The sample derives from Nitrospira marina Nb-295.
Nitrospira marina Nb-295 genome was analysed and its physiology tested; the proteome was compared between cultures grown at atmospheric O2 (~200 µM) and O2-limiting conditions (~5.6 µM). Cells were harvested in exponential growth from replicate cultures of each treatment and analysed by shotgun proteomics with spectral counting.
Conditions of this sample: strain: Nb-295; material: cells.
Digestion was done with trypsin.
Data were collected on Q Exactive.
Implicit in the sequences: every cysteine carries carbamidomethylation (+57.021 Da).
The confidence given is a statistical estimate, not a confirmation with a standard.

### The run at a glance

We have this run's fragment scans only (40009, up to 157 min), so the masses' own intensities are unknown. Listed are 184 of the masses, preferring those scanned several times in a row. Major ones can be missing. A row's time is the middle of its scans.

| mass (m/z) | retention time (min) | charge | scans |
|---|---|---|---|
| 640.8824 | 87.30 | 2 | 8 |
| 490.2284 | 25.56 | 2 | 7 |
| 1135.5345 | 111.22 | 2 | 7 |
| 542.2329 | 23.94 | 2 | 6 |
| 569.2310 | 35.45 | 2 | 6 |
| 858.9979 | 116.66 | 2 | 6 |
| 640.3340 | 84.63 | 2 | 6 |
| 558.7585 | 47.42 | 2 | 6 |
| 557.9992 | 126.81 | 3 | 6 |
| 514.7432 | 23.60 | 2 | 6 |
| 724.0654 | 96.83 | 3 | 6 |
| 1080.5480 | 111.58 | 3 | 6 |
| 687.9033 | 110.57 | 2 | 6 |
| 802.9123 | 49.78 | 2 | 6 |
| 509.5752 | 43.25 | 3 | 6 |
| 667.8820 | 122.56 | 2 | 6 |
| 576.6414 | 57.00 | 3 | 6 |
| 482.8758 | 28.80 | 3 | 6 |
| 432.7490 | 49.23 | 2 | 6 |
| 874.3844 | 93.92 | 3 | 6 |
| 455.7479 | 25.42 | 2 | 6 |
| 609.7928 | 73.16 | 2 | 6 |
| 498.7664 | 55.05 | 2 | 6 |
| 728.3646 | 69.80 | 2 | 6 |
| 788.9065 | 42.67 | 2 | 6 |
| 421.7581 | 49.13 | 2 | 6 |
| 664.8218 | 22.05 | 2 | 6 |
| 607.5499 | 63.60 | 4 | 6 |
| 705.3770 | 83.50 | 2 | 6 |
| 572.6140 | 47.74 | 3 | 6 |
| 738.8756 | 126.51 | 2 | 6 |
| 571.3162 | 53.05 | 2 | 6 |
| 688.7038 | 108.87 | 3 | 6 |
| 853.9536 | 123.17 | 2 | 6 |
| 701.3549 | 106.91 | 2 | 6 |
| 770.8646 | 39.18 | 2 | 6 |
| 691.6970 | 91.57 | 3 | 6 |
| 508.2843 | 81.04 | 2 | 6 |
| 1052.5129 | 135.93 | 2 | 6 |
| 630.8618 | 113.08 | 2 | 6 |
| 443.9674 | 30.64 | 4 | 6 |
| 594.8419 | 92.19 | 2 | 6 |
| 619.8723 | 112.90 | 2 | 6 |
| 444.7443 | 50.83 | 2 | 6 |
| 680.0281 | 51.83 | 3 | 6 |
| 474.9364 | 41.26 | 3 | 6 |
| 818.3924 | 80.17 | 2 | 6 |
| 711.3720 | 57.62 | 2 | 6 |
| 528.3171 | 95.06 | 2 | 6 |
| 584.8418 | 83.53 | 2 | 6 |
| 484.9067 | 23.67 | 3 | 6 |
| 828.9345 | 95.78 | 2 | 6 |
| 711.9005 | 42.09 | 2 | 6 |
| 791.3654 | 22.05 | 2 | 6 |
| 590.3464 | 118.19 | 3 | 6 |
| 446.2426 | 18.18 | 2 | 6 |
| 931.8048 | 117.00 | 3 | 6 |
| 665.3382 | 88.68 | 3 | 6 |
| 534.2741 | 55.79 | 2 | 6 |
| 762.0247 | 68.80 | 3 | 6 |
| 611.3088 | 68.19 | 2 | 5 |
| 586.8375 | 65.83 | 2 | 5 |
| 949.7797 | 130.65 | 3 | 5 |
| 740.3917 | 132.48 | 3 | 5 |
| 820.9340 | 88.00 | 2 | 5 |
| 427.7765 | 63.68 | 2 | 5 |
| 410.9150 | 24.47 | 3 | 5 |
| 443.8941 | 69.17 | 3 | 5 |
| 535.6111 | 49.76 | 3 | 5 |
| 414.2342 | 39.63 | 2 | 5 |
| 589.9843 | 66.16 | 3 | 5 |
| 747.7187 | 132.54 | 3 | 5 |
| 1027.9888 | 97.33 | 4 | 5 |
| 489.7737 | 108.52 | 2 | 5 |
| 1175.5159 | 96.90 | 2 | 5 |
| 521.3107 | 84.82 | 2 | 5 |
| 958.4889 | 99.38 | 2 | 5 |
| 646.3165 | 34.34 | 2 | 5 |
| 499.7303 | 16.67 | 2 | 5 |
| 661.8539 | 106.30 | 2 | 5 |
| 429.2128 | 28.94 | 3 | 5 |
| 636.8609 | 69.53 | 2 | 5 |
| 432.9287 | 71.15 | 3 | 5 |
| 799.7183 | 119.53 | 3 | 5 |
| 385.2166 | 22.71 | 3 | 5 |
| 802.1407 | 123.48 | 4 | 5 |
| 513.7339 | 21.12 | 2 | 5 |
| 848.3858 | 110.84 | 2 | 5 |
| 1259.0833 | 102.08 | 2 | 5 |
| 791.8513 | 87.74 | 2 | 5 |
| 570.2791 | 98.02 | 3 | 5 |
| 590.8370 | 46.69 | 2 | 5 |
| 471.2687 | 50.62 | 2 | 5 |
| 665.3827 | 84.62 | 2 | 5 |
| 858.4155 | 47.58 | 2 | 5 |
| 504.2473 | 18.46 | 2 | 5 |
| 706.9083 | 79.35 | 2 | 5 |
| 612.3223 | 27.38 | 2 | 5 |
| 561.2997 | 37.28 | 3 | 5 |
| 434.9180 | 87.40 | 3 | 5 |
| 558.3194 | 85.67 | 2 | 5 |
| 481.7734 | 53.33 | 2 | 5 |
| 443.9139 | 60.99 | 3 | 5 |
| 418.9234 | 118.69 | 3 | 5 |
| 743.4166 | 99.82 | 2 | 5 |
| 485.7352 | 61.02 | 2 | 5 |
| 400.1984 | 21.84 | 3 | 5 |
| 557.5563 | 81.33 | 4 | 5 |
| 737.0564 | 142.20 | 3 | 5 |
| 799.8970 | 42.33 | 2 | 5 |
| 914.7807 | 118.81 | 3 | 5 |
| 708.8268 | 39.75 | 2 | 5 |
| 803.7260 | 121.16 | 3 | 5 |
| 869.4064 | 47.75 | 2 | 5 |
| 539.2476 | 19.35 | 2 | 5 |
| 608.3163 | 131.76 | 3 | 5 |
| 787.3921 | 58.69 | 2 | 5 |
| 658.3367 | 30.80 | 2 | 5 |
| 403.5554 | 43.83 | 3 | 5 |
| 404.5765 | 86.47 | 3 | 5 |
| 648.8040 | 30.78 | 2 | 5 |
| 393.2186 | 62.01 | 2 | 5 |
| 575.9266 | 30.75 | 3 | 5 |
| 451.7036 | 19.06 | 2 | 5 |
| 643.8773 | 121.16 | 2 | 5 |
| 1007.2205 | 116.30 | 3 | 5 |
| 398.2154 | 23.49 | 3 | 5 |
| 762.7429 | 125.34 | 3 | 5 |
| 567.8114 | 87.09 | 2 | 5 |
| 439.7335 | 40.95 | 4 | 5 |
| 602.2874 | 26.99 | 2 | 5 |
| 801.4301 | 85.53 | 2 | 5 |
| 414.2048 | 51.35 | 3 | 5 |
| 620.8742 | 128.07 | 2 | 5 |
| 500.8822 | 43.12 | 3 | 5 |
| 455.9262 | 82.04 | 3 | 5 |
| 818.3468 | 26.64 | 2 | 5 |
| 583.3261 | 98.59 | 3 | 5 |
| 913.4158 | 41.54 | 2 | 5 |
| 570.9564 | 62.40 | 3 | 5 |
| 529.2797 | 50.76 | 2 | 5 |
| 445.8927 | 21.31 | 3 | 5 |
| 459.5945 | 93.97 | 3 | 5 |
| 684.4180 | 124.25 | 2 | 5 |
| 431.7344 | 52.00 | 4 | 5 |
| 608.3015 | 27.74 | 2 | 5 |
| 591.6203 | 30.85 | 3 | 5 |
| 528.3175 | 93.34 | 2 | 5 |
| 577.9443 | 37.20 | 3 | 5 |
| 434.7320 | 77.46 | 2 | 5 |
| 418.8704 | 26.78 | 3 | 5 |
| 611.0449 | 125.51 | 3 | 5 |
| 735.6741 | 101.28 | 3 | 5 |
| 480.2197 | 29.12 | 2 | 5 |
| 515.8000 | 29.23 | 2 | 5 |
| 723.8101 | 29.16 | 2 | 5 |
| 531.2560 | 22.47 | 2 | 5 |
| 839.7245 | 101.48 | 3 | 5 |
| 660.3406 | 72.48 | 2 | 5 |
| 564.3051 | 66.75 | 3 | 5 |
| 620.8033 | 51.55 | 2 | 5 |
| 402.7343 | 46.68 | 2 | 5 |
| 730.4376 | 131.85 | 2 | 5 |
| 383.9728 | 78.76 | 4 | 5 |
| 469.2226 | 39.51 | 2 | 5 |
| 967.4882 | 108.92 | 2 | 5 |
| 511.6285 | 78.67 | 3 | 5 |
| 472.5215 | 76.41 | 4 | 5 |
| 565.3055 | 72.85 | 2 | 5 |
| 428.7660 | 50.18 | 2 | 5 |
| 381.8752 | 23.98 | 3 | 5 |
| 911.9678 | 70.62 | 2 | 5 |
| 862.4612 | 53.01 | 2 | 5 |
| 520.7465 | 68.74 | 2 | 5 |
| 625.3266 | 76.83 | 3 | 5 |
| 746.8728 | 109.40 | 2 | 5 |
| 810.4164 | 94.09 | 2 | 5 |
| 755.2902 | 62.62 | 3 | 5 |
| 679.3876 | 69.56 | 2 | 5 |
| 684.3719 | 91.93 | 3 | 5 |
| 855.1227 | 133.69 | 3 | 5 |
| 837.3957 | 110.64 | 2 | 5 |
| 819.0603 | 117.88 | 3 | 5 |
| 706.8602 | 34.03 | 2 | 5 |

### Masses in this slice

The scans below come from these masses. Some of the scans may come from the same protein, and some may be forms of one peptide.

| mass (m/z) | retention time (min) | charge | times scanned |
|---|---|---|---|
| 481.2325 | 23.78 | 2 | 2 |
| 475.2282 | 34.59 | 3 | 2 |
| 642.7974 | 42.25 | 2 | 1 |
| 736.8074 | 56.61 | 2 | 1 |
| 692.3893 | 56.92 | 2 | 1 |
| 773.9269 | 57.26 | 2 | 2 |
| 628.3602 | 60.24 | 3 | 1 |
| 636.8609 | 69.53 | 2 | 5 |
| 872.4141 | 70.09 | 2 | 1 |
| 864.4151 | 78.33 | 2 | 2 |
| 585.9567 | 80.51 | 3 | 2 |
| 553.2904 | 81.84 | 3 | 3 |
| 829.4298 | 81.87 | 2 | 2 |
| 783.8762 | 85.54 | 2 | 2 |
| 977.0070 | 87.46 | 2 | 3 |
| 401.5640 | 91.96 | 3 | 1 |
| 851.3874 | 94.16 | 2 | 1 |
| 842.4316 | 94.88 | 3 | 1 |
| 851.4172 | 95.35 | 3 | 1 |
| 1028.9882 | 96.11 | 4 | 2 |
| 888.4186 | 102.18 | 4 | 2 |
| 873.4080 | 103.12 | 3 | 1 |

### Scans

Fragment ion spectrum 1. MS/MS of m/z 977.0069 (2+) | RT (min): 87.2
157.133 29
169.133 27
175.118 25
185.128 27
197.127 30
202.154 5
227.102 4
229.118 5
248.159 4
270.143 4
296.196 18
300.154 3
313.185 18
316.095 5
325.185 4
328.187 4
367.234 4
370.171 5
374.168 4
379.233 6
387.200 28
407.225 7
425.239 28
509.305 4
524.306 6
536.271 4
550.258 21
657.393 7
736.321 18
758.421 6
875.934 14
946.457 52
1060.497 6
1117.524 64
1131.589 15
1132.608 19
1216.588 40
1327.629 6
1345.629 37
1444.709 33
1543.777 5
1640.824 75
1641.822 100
Interpreted peaks: y1 +R = 175.12; y3 +PD = 387.20; y4 +Y = 550.26; y6 +GE = 736.32; y8 +PL = 946.46; y9 +N = 1060.50; y10 +G = 1117.52; y11 +V = 1216.59; y12 +E = 1345.63; y13 +V = 1444.71; y14 +V = 1543.78; y15 +P = 1640.82; b2 +AL = 185.13; b3 +Q = 313.19; b5 +PV = 509.31; y3-NH3 = 370.17; y12-H2O = 1327.63; y16-H2O 2+ = 875.93; a2 = 157.13; int(PV-CO) = 169.13; int(PV) = 197.13; int(VE) = 229.12; int(PVV) = 296.20; int(LGE) = 300.15; int(QPV) = 325.19; int(VVE) = 328.19; int(PVVE) = 425.24; int(PVVEV) = 524.31; y15 isotope = 1641.82
Potential peptides:
  ALQPVVEVGNPLGEYPDR	99%

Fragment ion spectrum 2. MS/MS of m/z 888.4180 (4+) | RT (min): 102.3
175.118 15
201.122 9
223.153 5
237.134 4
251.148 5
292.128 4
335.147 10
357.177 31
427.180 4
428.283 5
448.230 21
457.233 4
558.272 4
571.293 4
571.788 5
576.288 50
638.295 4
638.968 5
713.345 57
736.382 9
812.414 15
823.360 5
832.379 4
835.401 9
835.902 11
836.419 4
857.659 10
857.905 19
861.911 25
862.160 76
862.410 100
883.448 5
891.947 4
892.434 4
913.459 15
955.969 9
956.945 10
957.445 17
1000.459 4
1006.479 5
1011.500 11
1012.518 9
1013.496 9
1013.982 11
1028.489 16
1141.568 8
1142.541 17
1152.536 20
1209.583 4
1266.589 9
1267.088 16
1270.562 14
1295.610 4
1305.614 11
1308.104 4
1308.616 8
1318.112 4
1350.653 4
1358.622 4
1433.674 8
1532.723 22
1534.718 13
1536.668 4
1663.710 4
Interpreted peaks: nothing assigned
Potential peptides: unknown

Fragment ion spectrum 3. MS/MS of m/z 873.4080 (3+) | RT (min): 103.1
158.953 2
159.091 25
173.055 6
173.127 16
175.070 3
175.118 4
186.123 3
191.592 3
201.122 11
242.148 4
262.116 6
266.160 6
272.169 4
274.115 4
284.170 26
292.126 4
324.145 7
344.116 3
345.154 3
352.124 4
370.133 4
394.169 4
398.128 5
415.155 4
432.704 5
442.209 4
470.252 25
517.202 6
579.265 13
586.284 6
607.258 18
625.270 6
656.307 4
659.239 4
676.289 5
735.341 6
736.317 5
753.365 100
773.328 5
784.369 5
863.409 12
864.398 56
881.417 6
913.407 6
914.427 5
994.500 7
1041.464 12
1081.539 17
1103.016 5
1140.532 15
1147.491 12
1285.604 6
Interpreted peaks: y2 +HK = 284.17; y3 +W = 470.25; y5 +AD = 656.31; y6 +P = 753.37; y7 +Q = 881.42; y8 +I = 994.50; y9 +S = 1081.54; y11 +GF = 1285.60; b2 +GD = 173.06; b4 +GN = 344.12; b5 +A = 415.16; b11 = 1147.49; y2-H2O = 266.16; y6-H2O = 735.34; y7-H2O = 863.41; y7-NH3 = 864.40; y7-NH3 2+ = 432.70; b5-NH3 = 398.13; b7-NH3 = 659.24; int(SI-CO) = 173.13; int(SI) = 201.12; int(IQ) = 242.15; int(FN) = 262.12; int(GFS-H2O) = 274.12; int(GFS) = 292.13; int(WH) = 324.15; int(PADWH) = 607.26; imm. W = 159.09
Potential peptides:
  GDGNAFNLKDDWGFSIQPADWHK	99%

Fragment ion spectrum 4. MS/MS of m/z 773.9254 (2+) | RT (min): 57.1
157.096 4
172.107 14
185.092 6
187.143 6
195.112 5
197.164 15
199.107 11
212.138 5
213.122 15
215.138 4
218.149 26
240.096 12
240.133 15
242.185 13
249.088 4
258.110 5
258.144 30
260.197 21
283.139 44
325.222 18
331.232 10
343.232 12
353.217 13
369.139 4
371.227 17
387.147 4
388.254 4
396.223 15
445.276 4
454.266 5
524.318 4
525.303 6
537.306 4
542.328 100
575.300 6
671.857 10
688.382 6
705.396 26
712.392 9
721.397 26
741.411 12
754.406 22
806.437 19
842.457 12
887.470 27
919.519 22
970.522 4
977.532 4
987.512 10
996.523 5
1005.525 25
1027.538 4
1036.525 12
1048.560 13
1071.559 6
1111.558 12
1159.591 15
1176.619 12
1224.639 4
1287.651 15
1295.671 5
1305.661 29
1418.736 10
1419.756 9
Interpreted peaks: y2 +IK = 260.20; y3 +Q = 388.25; y4 +G = 445.28; y5 +P = 542.33; y6 +Y = 705.40; y7 +T = 806.44; y8 +L = 919.52; y9 +E = 1048.56; y10 +Q = 1176.62; y11 +E = 1305.66; y12 +I = 1418.74; b2 +KI = 242.19; b3 +E = 371.23; b6 +QEL = 741.41; b7 +T = 842.46; b8 +Y = 1005.53; b10 +PG = 1159.59; b11 +Q = 1287.65; y5-NH3 = 525.30; b3-H2O = 353.22; b8-H2O = 987.51; a3 = 343.23; a8 = 977.53; int(LT-CO) = 187.14; int(LT) = 215.14; int(EQ-H2O) = 240.10; int(EQ) = 258.11; int(PGQ) = 283.14; int(EQE-H2O) = 369.14; int(EQE) = 387.15; int(PGQI) = 396.22
Potential peptides:
  KIEQELTYPGQIK	99%

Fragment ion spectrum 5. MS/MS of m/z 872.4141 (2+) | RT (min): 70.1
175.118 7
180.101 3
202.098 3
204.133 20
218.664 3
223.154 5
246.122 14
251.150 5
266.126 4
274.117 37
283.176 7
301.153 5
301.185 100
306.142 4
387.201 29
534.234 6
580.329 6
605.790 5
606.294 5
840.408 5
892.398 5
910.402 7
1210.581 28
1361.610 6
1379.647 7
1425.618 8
Interpreted peaks: y2 +GK = 204.13; y3 +P = 301.19; y11 = 1210.58; y11 2+ = 605.79; b2 +SW = 274.12; b3 +L = 387.20; b4 +M[Oxidation] = 534.23; y3-H2O = 283.18; b12-H2O = 1425.62; a2 = 246.12; precursor-CH4SO 2+ = 840.41; y11 2+ isotope = 606.29
Potential peptides:
  SWLM[Oxidation]PMHQTDSLPGK	90%

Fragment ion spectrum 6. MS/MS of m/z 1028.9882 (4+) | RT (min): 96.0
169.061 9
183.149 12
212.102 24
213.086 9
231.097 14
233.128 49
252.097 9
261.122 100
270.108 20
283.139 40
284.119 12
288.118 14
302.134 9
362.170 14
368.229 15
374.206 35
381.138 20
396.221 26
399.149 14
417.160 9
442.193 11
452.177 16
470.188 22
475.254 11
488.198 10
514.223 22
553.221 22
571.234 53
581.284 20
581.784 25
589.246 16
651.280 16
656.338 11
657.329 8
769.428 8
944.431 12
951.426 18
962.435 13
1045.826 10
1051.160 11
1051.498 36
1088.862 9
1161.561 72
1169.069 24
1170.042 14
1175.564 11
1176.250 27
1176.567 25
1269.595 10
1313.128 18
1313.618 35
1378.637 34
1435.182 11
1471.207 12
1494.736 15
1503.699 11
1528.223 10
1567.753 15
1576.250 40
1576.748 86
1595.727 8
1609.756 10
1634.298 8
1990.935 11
Interpreted peaks: y4 = 514.22; y5 +H = 651.28; y8 +TAQ = 951.43; y10 +PI = 1161.56; y10 2+ = 581.28; y13 +YGI = 1494.74; y14 +D = 1609.76; y20 2+ = 1169.07; b3 +GPE = 284.12; b12 = 1313.62; y12-H2O 2+ = 657.33; y10 2+ isotope = 581.78
Potential peptides:
  GPECTPYLPNAIM[Oxidation]TTNPYVRPDDYGIPITAQHHDDK	80%

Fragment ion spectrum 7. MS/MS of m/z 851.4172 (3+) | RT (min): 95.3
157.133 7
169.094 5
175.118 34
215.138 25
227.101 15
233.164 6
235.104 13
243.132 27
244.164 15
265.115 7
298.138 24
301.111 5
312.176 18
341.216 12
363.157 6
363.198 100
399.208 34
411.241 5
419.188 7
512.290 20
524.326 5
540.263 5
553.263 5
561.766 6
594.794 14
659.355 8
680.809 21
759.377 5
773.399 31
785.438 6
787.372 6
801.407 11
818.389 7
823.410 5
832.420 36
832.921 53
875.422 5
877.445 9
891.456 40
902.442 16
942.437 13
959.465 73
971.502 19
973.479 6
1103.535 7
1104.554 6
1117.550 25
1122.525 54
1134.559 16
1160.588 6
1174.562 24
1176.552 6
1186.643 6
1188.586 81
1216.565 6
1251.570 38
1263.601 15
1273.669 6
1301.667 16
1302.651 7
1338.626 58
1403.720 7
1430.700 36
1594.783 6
Interpreted peaks: y1 +R = 175.12; y2 +H = 312.18; y3 +S = 399.21; y4 +I = 512.29; y5 +F = 659.36; y6 +N = 773.40; y7 +E = 902.44; y8 +G = 959.47; y9 +Y = 1122.53; y9 2+ = 561.77; y10 +E = 1251.57; b2 +LE = 243.13; b7 = 891.46; b9 +PE = 1117.55; b10 +A = 1188.59; b10 2+ = 594.79; b11 +I = 1301.67; b12 +E = 1430.70; y8-NH3 = 942.44; y18-NH3 2+ = 1103.54; a2 = 215.14; a10 = 1160.59; a11 = 1273.67; int(PE) = 227.10; int(PEA) = 298.14; int(GEN) = 301.11; int(PEAIE) = 540.26
Potential peptides:
  LESYRVE[Methyl]PEAIEYGENFISHR	45%
  LESYR[Methyl]VEPEAIEYGENFISHR	40%
The site of the modification is ambiguous.

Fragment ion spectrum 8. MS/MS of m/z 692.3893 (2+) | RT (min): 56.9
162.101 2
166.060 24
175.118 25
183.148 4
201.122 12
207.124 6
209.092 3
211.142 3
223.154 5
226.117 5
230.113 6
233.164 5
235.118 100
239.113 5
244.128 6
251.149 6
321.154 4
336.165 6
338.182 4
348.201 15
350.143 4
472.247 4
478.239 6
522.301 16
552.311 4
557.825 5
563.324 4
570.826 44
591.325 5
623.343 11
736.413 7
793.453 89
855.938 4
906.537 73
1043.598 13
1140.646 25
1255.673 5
Interpreted peaks: y1 +R = 175.12; y2 +Y = 338.18; y4 +TI = 552.31; y5 +A = 623.34; y7 +GL = 793.45; y8 +L = 906.54; y9 +H = 1043.60; y9 2+ = 522.30; y10 +P = 1140.65; y10 2+ = 570.83; y11 +D = 1255.67; b2 +KD = 244.13; b4 +PH = 478.24; b5 +L = 591.33; y2-NH3 = 321.15; b2-H2O = 226.12; a5 = 563.32; int(PH-CO) = 207.12; int(HL-CO) = 223.15; int(PH) = 235.12; int(HL) = 251.15; int(PHL) = 348.20; int(DPH) = 350.14
Potential peptides:
  KDPHLGLATIYR	99%

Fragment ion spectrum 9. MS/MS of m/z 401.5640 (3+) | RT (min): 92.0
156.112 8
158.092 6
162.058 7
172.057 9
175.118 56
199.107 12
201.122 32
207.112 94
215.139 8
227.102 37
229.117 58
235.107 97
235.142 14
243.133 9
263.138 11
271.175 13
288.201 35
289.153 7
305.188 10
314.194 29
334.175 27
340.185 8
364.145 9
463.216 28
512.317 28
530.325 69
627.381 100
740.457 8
Interpreted peaks: nothing assigned
Potential peptides: no peptide assigned

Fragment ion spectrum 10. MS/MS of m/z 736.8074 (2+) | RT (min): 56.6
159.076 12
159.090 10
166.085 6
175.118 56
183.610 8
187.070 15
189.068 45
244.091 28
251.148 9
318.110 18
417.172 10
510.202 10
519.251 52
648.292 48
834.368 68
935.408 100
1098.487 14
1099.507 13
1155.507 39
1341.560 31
Interpreted peaks: y1 +R = 175.12; y4 +TQD = 519.25; y5 +E = 648.29; y6 +W = 834.37; y7 +T = 935.41; y8 +Y = 1098.49; y9 +G = 1155.51; y11 +GE = 1341.56; b2 +MG = 189.07; b3 +E = 318.11; int(GE-CO) = 159.08; int(GE) = 187.07; int(QD) = 244.09; int(TWE) = 417.17; imm. W = 159.09
Potential peptides:
  MGEGYTWETQDR	99%

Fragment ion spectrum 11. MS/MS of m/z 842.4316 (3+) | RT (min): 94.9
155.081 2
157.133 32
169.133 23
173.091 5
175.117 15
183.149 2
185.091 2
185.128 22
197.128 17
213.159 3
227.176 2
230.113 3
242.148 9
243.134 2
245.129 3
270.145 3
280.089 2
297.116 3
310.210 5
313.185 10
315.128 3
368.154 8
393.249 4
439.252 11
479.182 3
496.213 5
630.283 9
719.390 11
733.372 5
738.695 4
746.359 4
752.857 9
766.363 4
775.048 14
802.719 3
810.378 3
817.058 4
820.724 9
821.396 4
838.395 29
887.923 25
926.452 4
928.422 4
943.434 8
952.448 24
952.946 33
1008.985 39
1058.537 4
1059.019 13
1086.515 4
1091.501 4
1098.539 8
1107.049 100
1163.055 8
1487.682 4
Interpreted peaks: y1 +R = 175.12; y5 = 733.37; y12 2+ = 752.86; y14 2+ +GN = 838.40; y15 2+ +V = 887.92; y16 2+ +E = 952.45; y17 2+ +I = 1008.99; y19 2+ +PV = 1107.05; b2 +AL = 185.13; b3 +Q = 313.19; y7-NH3 = 928.42; y8-NH3 = 1091.50; y12-NH3 = 1487.68; y16-H2O 2+ = 943.43; y19-NH3 2+ = 1098.54; a2 = 157.13; int(PV-CO) = 169.13; int(PV) = 197.13; int(VI) = 213.16; int(LQ) = 242.15; int(IE) = 243.13; int(PVI) = 310.21; int(PVIE) = 439.25; y16 2+ isotope = 952.95
Potential peptides:
  ALQPVIEVGNPLGEYPDRSWER	90%

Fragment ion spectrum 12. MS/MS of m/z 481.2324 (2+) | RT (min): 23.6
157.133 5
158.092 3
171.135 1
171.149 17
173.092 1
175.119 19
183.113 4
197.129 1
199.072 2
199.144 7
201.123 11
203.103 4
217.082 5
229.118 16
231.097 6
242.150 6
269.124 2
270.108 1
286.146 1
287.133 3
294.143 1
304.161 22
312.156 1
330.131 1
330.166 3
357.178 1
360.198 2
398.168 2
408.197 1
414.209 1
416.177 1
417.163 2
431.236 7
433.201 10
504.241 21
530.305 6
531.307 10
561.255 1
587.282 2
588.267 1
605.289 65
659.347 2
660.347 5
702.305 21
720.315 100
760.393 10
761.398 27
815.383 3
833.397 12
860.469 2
Interpreted peaks: y1 +R = 175.12; y2 +E = 304.16; y3 +E = 433.20; y4 +A = 504.24; y5 +T = 605.29; y6 +D = 720.32; y7 +I = 833.40; b3 +GAI = 242.15; b4 +D = 357.18; y1-NH3 = 158.09; y2-NH3 = 287.13; y3-NH3 = 416.18; y5-H2O = 587.28; y5-NH3 = 588.27; y5-H2O 2+ = 294.14; y6-H2O = 702.31; y7-H2O = 815.38; y7-H2O 2+ = 408.20; int(TA) = 173.09; int(DT-H2O) = 199.07; int(ID-CO) = 201.12; int(DT) = 217.08; int(ID) = 229.12; int(IDT-H2O) = 312.16; int(AEE) = 330.13; int(IDT) = 330.17; int(DTAE) = 417.16
Potential peptides:
  GAIDTAEER	99%

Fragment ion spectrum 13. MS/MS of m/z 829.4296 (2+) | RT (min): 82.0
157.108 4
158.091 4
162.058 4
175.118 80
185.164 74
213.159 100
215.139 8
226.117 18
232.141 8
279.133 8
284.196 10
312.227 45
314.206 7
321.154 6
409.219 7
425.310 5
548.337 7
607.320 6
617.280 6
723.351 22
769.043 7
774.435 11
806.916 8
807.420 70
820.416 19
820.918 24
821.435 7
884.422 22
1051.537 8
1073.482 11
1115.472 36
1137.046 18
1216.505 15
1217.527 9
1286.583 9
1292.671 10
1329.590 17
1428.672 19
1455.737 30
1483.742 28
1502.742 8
Interpreted peaks: y1 +R = 175.12; y3 +AY = 409.22; y5 +PT = 607.32; y7 +YN = 884.42; y10 2+ +TPE[Cation:Na] = 617.28; y12 2+ +VI = 723.35; b2 +IV = 213.16; b3 +V = 312.23; b4 +I = 425.31; b7 +TPE[Cation:Na] = 774.44; b9 +YN = 1051.54; b13 = 1483.74; y1-H2O = 157.11; y1-NH3 = 158.09; y2-NH3 = 321.15; y9-NH3 = 1115.47; y11-NH3 = 1329.59; y12-NH3 = 1428.67; a2 = 185.16; a13 = 1455.74; precursor-H2O 2+ = 820.42; precursor-NH3 2+ = 820.92; int(IT) = 215.14; int(VIT) = 314.21
Potential peptides:
  IVVITPEYNPTAYR with a sodium ion in place of a proton (+21.982 Da); the site is not settled	90%

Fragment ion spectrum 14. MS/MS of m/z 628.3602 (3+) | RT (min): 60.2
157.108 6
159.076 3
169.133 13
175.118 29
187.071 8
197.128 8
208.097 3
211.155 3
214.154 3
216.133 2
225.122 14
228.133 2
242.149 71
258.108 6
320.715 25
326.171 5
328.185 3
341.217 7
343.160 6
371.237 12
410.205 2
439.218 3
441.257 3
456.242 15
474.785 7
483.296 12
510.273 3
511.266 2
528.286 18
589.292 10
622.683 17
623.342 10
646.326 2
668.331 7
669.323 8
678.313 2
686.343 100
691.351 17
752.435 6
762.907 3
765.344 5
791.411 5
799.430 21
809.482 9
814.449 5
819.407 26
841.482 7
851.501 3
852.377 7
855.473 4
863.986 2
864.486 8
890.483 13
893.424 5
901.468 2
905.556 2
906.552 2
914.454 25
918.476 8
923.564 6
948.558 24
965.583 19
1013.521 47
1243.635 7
Interpreted peaks: y1 +R = 175.12; y8 = 965.58; y8 2+ = 483.30; y15 2+ = 814.45; y16 2+ +V = 863.99; b5 = 441.26; b6 +S = 528.29; b7 +Y = 691.35; b8 +Q = 819.41; b8 2+ = 410.21; b9 +V = 918.48; y1-H2O = 157.11; y6-NH3 = 752.44; y7-NH3 = 851.50; y8-NH3 = 948.56; y8-NH3 2+ = 474.79; y16-NH3 2+ = 855.47; b6-H2O = 510.27; b6-NH3 = 511.27; a8 = 791.41; a9 = 890.48; precursor-NH3 3+ = 622.68
Potential peptides:
  RVGGASYQVPVE[Methyl]IR[Methyl]PAR	60%
  RVGGASYQVPVEIR[Methyl]PAR[Methyl]	10%
The site of the modification is ambiguous.

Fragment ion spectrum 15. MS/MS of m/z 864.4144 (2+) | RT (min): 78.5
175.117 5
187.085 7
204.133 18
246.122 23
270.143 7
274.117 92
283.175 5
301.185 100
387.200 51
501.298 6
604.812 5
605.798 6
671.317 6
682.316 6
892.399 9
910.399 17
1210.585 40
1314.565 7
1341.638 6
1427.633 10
Relative to scan 5, the neutral mass is about 16.00 Da lighter. The peaks in common include that scan's b2, b3, y2, y3, y11 and y11 2+.
Interpreted peaks: y2 +GK = 204.13; y3 +P = 301.19; y5 +SL = 501.30; y11 = 1210.59; y11 2+ = 605.80; y12 +M = 1341.64; y12 2+ = 671.32; b2 +SW = 274.12; b3 +L = 387.20; b11 = 1314.57; b12 +L = 1427.63; y3-H2O = 283.18; a2 = 246.12
Potential peptides:
  SWLMPMHQTDSLPGK	99%

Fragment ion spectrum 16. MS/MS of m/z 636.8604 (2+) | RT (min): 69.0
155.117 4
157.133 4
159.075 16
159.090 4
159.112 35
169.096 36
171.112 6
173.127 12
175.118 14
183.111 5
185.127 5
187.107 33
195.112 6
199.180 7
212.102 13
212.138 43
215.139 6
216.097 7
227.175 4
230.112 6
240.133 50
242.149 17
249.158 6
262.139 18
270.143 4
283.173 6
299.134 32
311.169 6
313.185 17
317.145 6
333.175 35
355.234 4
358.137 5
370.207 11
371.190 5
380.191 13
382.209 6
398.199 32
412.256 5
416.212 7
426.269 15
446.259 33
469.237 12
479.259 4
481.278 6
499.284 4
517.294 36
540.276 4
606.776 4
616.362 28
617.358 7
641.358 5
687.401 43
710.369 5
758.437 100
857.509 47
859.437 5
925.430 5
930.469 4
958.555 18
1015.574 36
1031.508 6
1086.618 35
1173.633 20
Interpreted peaks: nothing assigned
Potential peptides: no reliable match

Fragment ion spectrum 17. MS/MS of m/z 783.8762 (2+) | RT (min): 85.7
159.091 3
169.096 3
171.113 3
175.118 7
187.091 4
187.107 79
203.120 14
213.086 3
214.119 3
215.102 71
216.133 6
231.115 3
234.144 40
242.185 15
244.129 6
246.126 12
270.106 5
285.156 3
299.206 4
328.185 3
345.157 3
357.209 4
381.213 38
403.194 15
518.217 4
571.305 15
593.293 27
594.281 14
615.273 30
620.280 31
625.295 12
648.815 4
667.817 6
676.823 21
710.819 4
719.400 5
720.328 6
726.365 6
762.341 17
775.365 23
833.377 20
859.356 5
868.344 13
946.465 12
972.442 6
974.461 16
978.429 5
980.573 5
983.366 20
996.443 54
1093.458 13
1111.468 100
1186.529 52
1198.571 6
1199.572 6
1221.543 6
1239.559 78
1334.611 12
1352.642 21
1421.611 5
Interpreted peaks: y2 +SK = 234.14; y3 +F = 381.21; y4 +D[Cation:Na] = 518.22; y5 +P = 615.27; y6 +F = 762.34; y10 = 1239.56; y10 2+ = 620.28; y11 +I = 1352.64; y11 2+ = 676.82; y12 2+ +V = 726.37; b2 +DV = 215.10; b3 +I = 328.19; b10 = 1186.53; b12 2+ +FS = 710.82; y2-H2O = 216.13; y10-H2O = 1221.54; y11-H2O = 1334.61; y11-H2O 2+ = 667.82; a2 = 187.11; precursor-NH3 2+ = 775.37
Potential peptides:
  DVIADYKFPDFSK, carrying a sodium ion in place of a proton (+21.982 Da) at an undetermined site	90%

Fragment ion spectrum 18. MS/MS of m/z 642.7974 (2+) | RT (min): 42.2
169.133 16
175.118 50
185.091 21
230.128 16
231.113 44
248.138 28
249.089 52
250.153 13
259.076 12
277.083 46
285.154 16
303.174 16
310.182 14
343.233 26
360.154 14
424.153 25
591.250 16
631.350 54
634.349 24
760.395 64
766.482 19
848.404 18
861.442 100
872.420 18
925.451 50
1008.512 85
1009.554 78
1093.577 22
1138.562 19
Interpreted peaks: y1 +R = 175.12; y5 = 631.35; y6 +E = 760.40; y7 +T = 861.44; y8 +F = 1008.51; b2 +M[Oxidation]E = 277.08; b3 +F = 424.15; b2-H2O = 259.08; b3-CH4SO = 360.15; a2 = 249.09
Potential peptides:
  M[Oxidation]EFTETQINR	99%

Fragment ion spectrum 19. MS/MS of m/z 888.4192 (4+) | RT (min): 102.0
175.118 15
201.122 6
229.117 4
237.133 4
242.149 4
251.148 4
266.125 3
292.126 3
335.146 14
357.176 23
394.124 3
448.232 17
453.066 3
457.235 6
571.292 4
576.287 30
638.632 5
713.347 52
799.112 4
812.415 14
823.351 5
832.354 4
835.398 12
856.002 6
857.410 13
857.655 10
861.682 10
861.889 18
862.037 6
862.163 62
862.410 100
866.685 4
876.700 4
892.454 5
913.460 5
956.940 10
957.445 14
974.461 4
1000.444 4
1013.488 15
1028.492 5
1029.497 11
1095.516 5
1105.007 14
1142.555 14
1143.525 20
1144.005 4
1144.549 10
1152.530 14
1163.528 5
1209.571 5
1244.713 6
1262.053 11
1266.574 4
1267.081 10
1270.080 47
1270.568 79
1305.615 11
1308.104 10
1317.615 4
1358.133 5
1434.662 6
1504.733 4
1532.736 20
Interpreted peaks: nothing assigned
Potential peptides: unidentified

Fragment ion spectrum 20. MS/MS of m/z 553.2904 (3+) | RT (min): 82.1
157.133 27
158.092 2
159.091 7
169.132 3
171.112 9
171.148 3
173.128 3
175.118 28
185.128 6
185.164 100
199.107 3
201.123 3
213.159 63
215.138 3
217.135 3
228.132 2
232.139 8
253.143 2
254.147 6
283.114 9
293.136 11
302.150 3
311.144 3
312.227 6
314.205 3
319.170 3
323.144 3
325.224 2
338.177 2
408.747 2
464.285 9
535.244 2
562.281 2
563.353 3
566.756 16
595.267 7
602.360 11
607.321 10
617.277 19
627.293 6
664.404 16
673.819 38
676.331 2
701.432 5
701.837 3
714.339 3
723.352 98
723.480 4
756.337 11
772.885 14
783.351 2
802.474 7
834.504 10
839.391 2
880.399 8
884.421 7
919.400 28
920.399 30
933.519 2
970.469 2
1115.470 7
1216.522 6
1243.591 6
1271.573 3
Same neutral mass as scan 13, in a different charge state and at about the same time. The peaks in common include scan 13's b2, b3, y1, y5, y7, y10 2+ and y12 2+.
Interpreted peaks: y1 +R = 175.12; y2 +Y = 338.18; y5 +PTA = 607.32; y7 +YN = 884.42; y9 2+ +PE[Cation:Na] = 566.76; y10 2+ +T = 617.28; y11 2+ +I = 673.82; y12 2+ +V = 723.35; y13 2+ +V = 772.89; b2 +IV = 213.16; b3 +V = 312.23; y1-NH3 = 158.09; y9-NH3 = 1115.47; y10-NH3 = 1216.52; a2 = 185.16; int(TP-CO) = 171.11; int(TP) = 199.11; int(IT) = 215.14; int(VIT) = 314.21
Potential peptides:
  IVVITPEYNPTAYR + a sodium ion in place of a proton (+21.982 Da) (site open)	90%

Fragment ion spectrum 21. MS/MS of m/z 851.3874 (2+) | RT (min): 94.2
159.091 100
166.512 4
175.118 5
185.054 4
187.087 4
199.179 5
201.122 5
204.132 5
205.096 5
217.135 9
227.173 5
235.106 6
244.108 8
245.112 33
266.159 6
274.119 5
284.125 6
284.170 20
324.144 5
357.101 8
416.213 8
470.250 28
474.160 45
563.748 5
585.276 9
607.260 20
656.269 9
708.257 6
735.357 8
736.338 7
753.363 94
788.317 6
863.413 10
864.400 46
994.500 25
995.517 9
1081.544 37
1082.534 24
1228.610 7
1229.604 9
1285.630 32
Relative to scan 3, this peptide measures about 916.44 Da lighter. Shared peaks include that scan's y2, y3, y6, y8, y9 and y11.
Interpreted peaks: y2 +HK = 284.17; y3 +W = 470.25; y4 +D = 585.28; y6 +PA = 753.36; y8 +IQ = 994.50; y9 +S = 1081.54; y10 +F = 1228.61; y11 +G = 1285.63; b4 = 474.16; b6 +FS = 708.26; y2-H2O = 266.16; y6-H2O = 735.36; y6-NH3 = 736.34; y7-H2O = 863.41; y7-NH3 = 864.40; int(SI) = 201.12; int(GF) = 205.10; int(FS) = 235.11; int(WG) = 244.11; int(PAD) = 284.13; int(WH) = 324.14; int(PADWH) = 607.26; imm. W = 159.09; y10 isotope = 1229.60
Potential peptides:
  DDWGFSIQPADWHK	99%

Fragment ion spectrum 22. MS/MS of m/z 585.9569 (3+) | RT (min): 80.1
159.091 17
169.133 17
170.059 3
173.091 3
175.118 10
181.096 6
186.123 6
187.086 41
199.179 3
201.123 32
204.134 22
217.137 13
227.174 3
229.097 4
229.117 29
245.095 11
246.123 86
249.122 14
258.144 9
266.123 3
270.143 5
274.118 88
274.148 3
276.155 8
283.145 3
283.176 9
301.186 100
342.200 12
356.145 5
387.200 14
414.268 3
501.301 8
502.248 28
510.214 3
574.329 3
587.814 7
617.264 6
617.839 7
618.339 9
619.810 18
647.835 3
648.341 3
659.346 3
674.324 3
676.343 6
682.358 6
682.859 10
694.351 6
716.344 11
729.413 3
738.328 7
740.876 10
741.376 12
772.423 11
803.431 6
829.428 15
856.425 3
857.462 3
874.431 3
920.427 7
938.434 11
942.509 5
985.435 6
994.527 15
Interpreted peaks: y2 +GK = 204.13; y3 +P = 301.19; y4 +L = 414.27; y5 +S = 501.30; y7 +LD = 729.41; y8 +Q = 857.46; y9 +H = 994.53; y11 2+ +PM[Oxidation] = 619.81; b2 +SW = 274.12; b3 +L = 387.20; y2-H2O = 186.12; y3-H2O = 283.18; y11-CH4SO 2+ = 587.81; a2 = 246.12; int(SL) = 201.12; int(MP) = 229.10; int(LD) = 229.12; int(PM[Oxidation]) = 245.10; int(HQ) = 266.12; int(PM[Oxidation]HQ) = 510.21; imm. W = 159.09
Potential peptides:
  SWLMPM[Oxidation]HQLDSLPGK	70%

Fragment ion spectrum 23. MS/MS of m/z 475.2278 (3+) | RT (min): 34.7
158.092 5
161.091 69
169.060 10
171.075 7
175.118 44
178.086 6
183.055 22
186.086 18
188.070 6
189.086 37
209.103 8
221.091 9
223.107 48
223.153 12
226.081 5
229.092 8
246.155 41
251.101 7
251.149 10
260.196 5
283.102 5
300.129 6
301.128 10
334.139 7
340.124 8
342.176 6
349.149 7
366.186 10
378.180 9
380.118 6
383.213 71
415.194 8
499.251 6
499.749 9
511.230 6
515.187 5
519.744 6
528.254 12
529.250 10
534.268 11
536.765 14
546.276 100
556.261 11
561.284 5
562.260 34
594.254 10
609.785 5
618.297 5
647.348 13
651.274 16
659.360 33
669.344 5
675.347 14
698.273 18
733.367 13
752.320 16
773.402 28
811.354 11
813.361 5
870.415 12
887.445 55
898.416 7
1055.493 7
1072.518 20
Interpreted peaks: y1 +R = 175.12; y2 +A = 246.16; y3 +H = 383.21; y4 +Y = 546.28; y5 +L = 659.36; y6 +N = 773.40; y7 +N = 887.45; y9 +GQ = 1072.52; y9 2+ = 536.77; y10 2+ +Y = 618.30; b2 +TS = 189.09; b6 = 651.27; y1-NH3 = 158.09; y3-NH3 = 366.19; y4-NH3 = 529.25; y7-NH3 = 870.42; y9-NH3 = 1055.49; y9-NH3 2+ = 528.25; y10-NH3 2+ = 609.79; b2-H2O = 171.08; b3-H2O = 334.14; a2 = 161.09; int(GQ) = 186.09; int(HA) = 209.10; int(YG) = 221.09; int(SY-CO) = 223.11; int(NN) = 229.09; int(SY) = 251.10; int(GQN) = 300.13; int(YH) = 301.13; int(NNL) = 342.18; int(YGQ) = 349.15
Potential peptides:
  TSYGQNNLYHAR	99%

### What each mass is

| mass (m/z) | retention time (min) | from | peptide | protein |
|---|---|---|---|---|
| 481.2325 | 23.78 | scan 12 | GAIDTAEER | cobO |
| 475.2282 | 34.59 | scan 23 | TSYGQNNLYHAR | rny |
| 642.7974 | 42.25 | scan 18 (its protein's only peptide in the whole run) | M[Oxidation]EFTETQINR | thiF (rests on one peptide) |
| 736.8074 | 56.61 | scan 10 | MGEGYTWETQDR | cobO |
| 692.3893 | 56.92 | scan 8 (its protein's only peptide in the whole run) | KDPHLGLATIYR | fur (rests on one peptide) |
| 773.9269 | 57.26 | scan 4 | KIEQELTYPGQIK | rny |
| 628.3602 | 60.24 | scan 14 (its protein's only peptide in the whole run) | RVGGASYQVPVE[Methyl]IR[Methyl]PAR (uncertain) | rpsG, if the peptide is right (rests on one peptide) |
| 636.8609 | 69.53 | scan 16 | no label | - |
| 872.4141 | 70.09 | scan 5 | SWLM[Oxidation]PMHQTDSLPGK | Putative Nitrite oxidoreductase, alpha subunit (A0A0K2GIJ5) |
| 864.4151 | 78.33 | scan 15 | SWLMPMHQTDSLPGK | Putative Nitrite oxidoreductase, alpha subunit (A0A0K2GIJ5) |
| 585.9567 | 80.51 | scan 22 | SWLMPM[Oxidation]HQLDSLPGK (uncertain) | - |
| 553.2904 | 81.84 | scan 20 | IVVITPEYNPTAYR plus a sodium ion in place of a proton (+21.982 Da), site not determined | a variant or close relative of Putative Nitrite oxidoreductase, alpha subunit (A0A0K2GIJ5) |
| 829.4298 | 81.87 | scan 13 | IVVITPEYNPTAYR, carrying a sodium ion in place of a proton (+21.982 Da) at an undetermined site | a variant or close relative of Putative Nitrite oxidoreductase, alpha subunit (A0A0K2GIJ5) |
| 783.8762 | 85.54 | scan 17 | DVIADYKFPDFSK and a sodium ion in place of a proton (+21.982 Da), position not fixed by the fragments | a variant or close relative of Putative Nitrite oxidoreductase, alpha subunit (A0A0K2GIJ5) |
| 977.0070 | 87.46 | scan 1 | ALQPVVEVGNPLGEYPDR | a variant or close relative of Putative Nitrite oxidoreductase, alpha subunit (A0A0K2GIJ5) |
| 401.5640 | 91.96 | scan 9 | no label | - |
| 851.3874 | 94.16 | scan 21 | DDWGFSIQPADWHK | Putative Nitrite oxidoreductase, cytochrome c containing membrane subunit (A0A0K2GHE3) |
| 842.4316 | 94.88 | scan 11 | ALQPVIEVGNPLGEYPDRSWER | a variant or close relative of Putative Nitrite oxidoreductase, alpha subunit (A0A0K2GIJ5) |
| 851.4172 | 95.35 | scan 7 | LESYRVE[Methyl]PEAIEYGENFISHR (site uncertain) | a variant or close relative of Putative Nitrite oxidoreductase, alpha subunit (A0A0K2GIJ5) |
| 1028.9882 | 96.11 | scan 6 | GPECTPYLPNAIM[Oxidation]TTNPYVRPDDYGIPITAQHHDDK (uncertain) | a variant or close relative of Putative Nitrite oxidoreductase, alpha subunit (A0A0K2GIJ5), if the peptide is right |
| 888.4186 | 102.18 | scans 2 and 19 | no label | - |
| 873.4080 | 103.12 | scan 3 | GDGNAFNLKDDWGFSIQPADWHK | Putative Nitrite oxidoreductase, cytochrome c containing membrane subunit (A0A0K2GHE3) |

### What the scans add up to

- Scans 1, 5, 7, 11, 13, 15, 17 and 20: 6 peptides of Putative Nitrite oxidoreductase, alpha subunit (NITMOv2_4033, A0A0K2GIJ5, Nitrospira moscoviensis) or of its close relatives. Scan 6 may belong here too.
- Scans 3 and 21: 2 peptides of Putative Nitrite oxidoreductase, cytochrome c containing membrane subunit (NITMOv2_3640, A0A0K2GHE3, Nitrospira moscoviensis). These scans cover residues 210-232 of its 591 residues.
- Scans 4 and 23: 2 peptides of Ribonuclease Y (rny, A0ABM8RJZ5, Nitrospira defluvii). These scans cover residues 335-346 and 499-511 of its 525 residues.
- Scans 10 and 12: 2 peptides of corrinoid adenosyltransferase (cobO, A0ABM8RRD7, Nitrospira defluvii). These scans cover residues 77-85 and 99-110 of its 208 residues.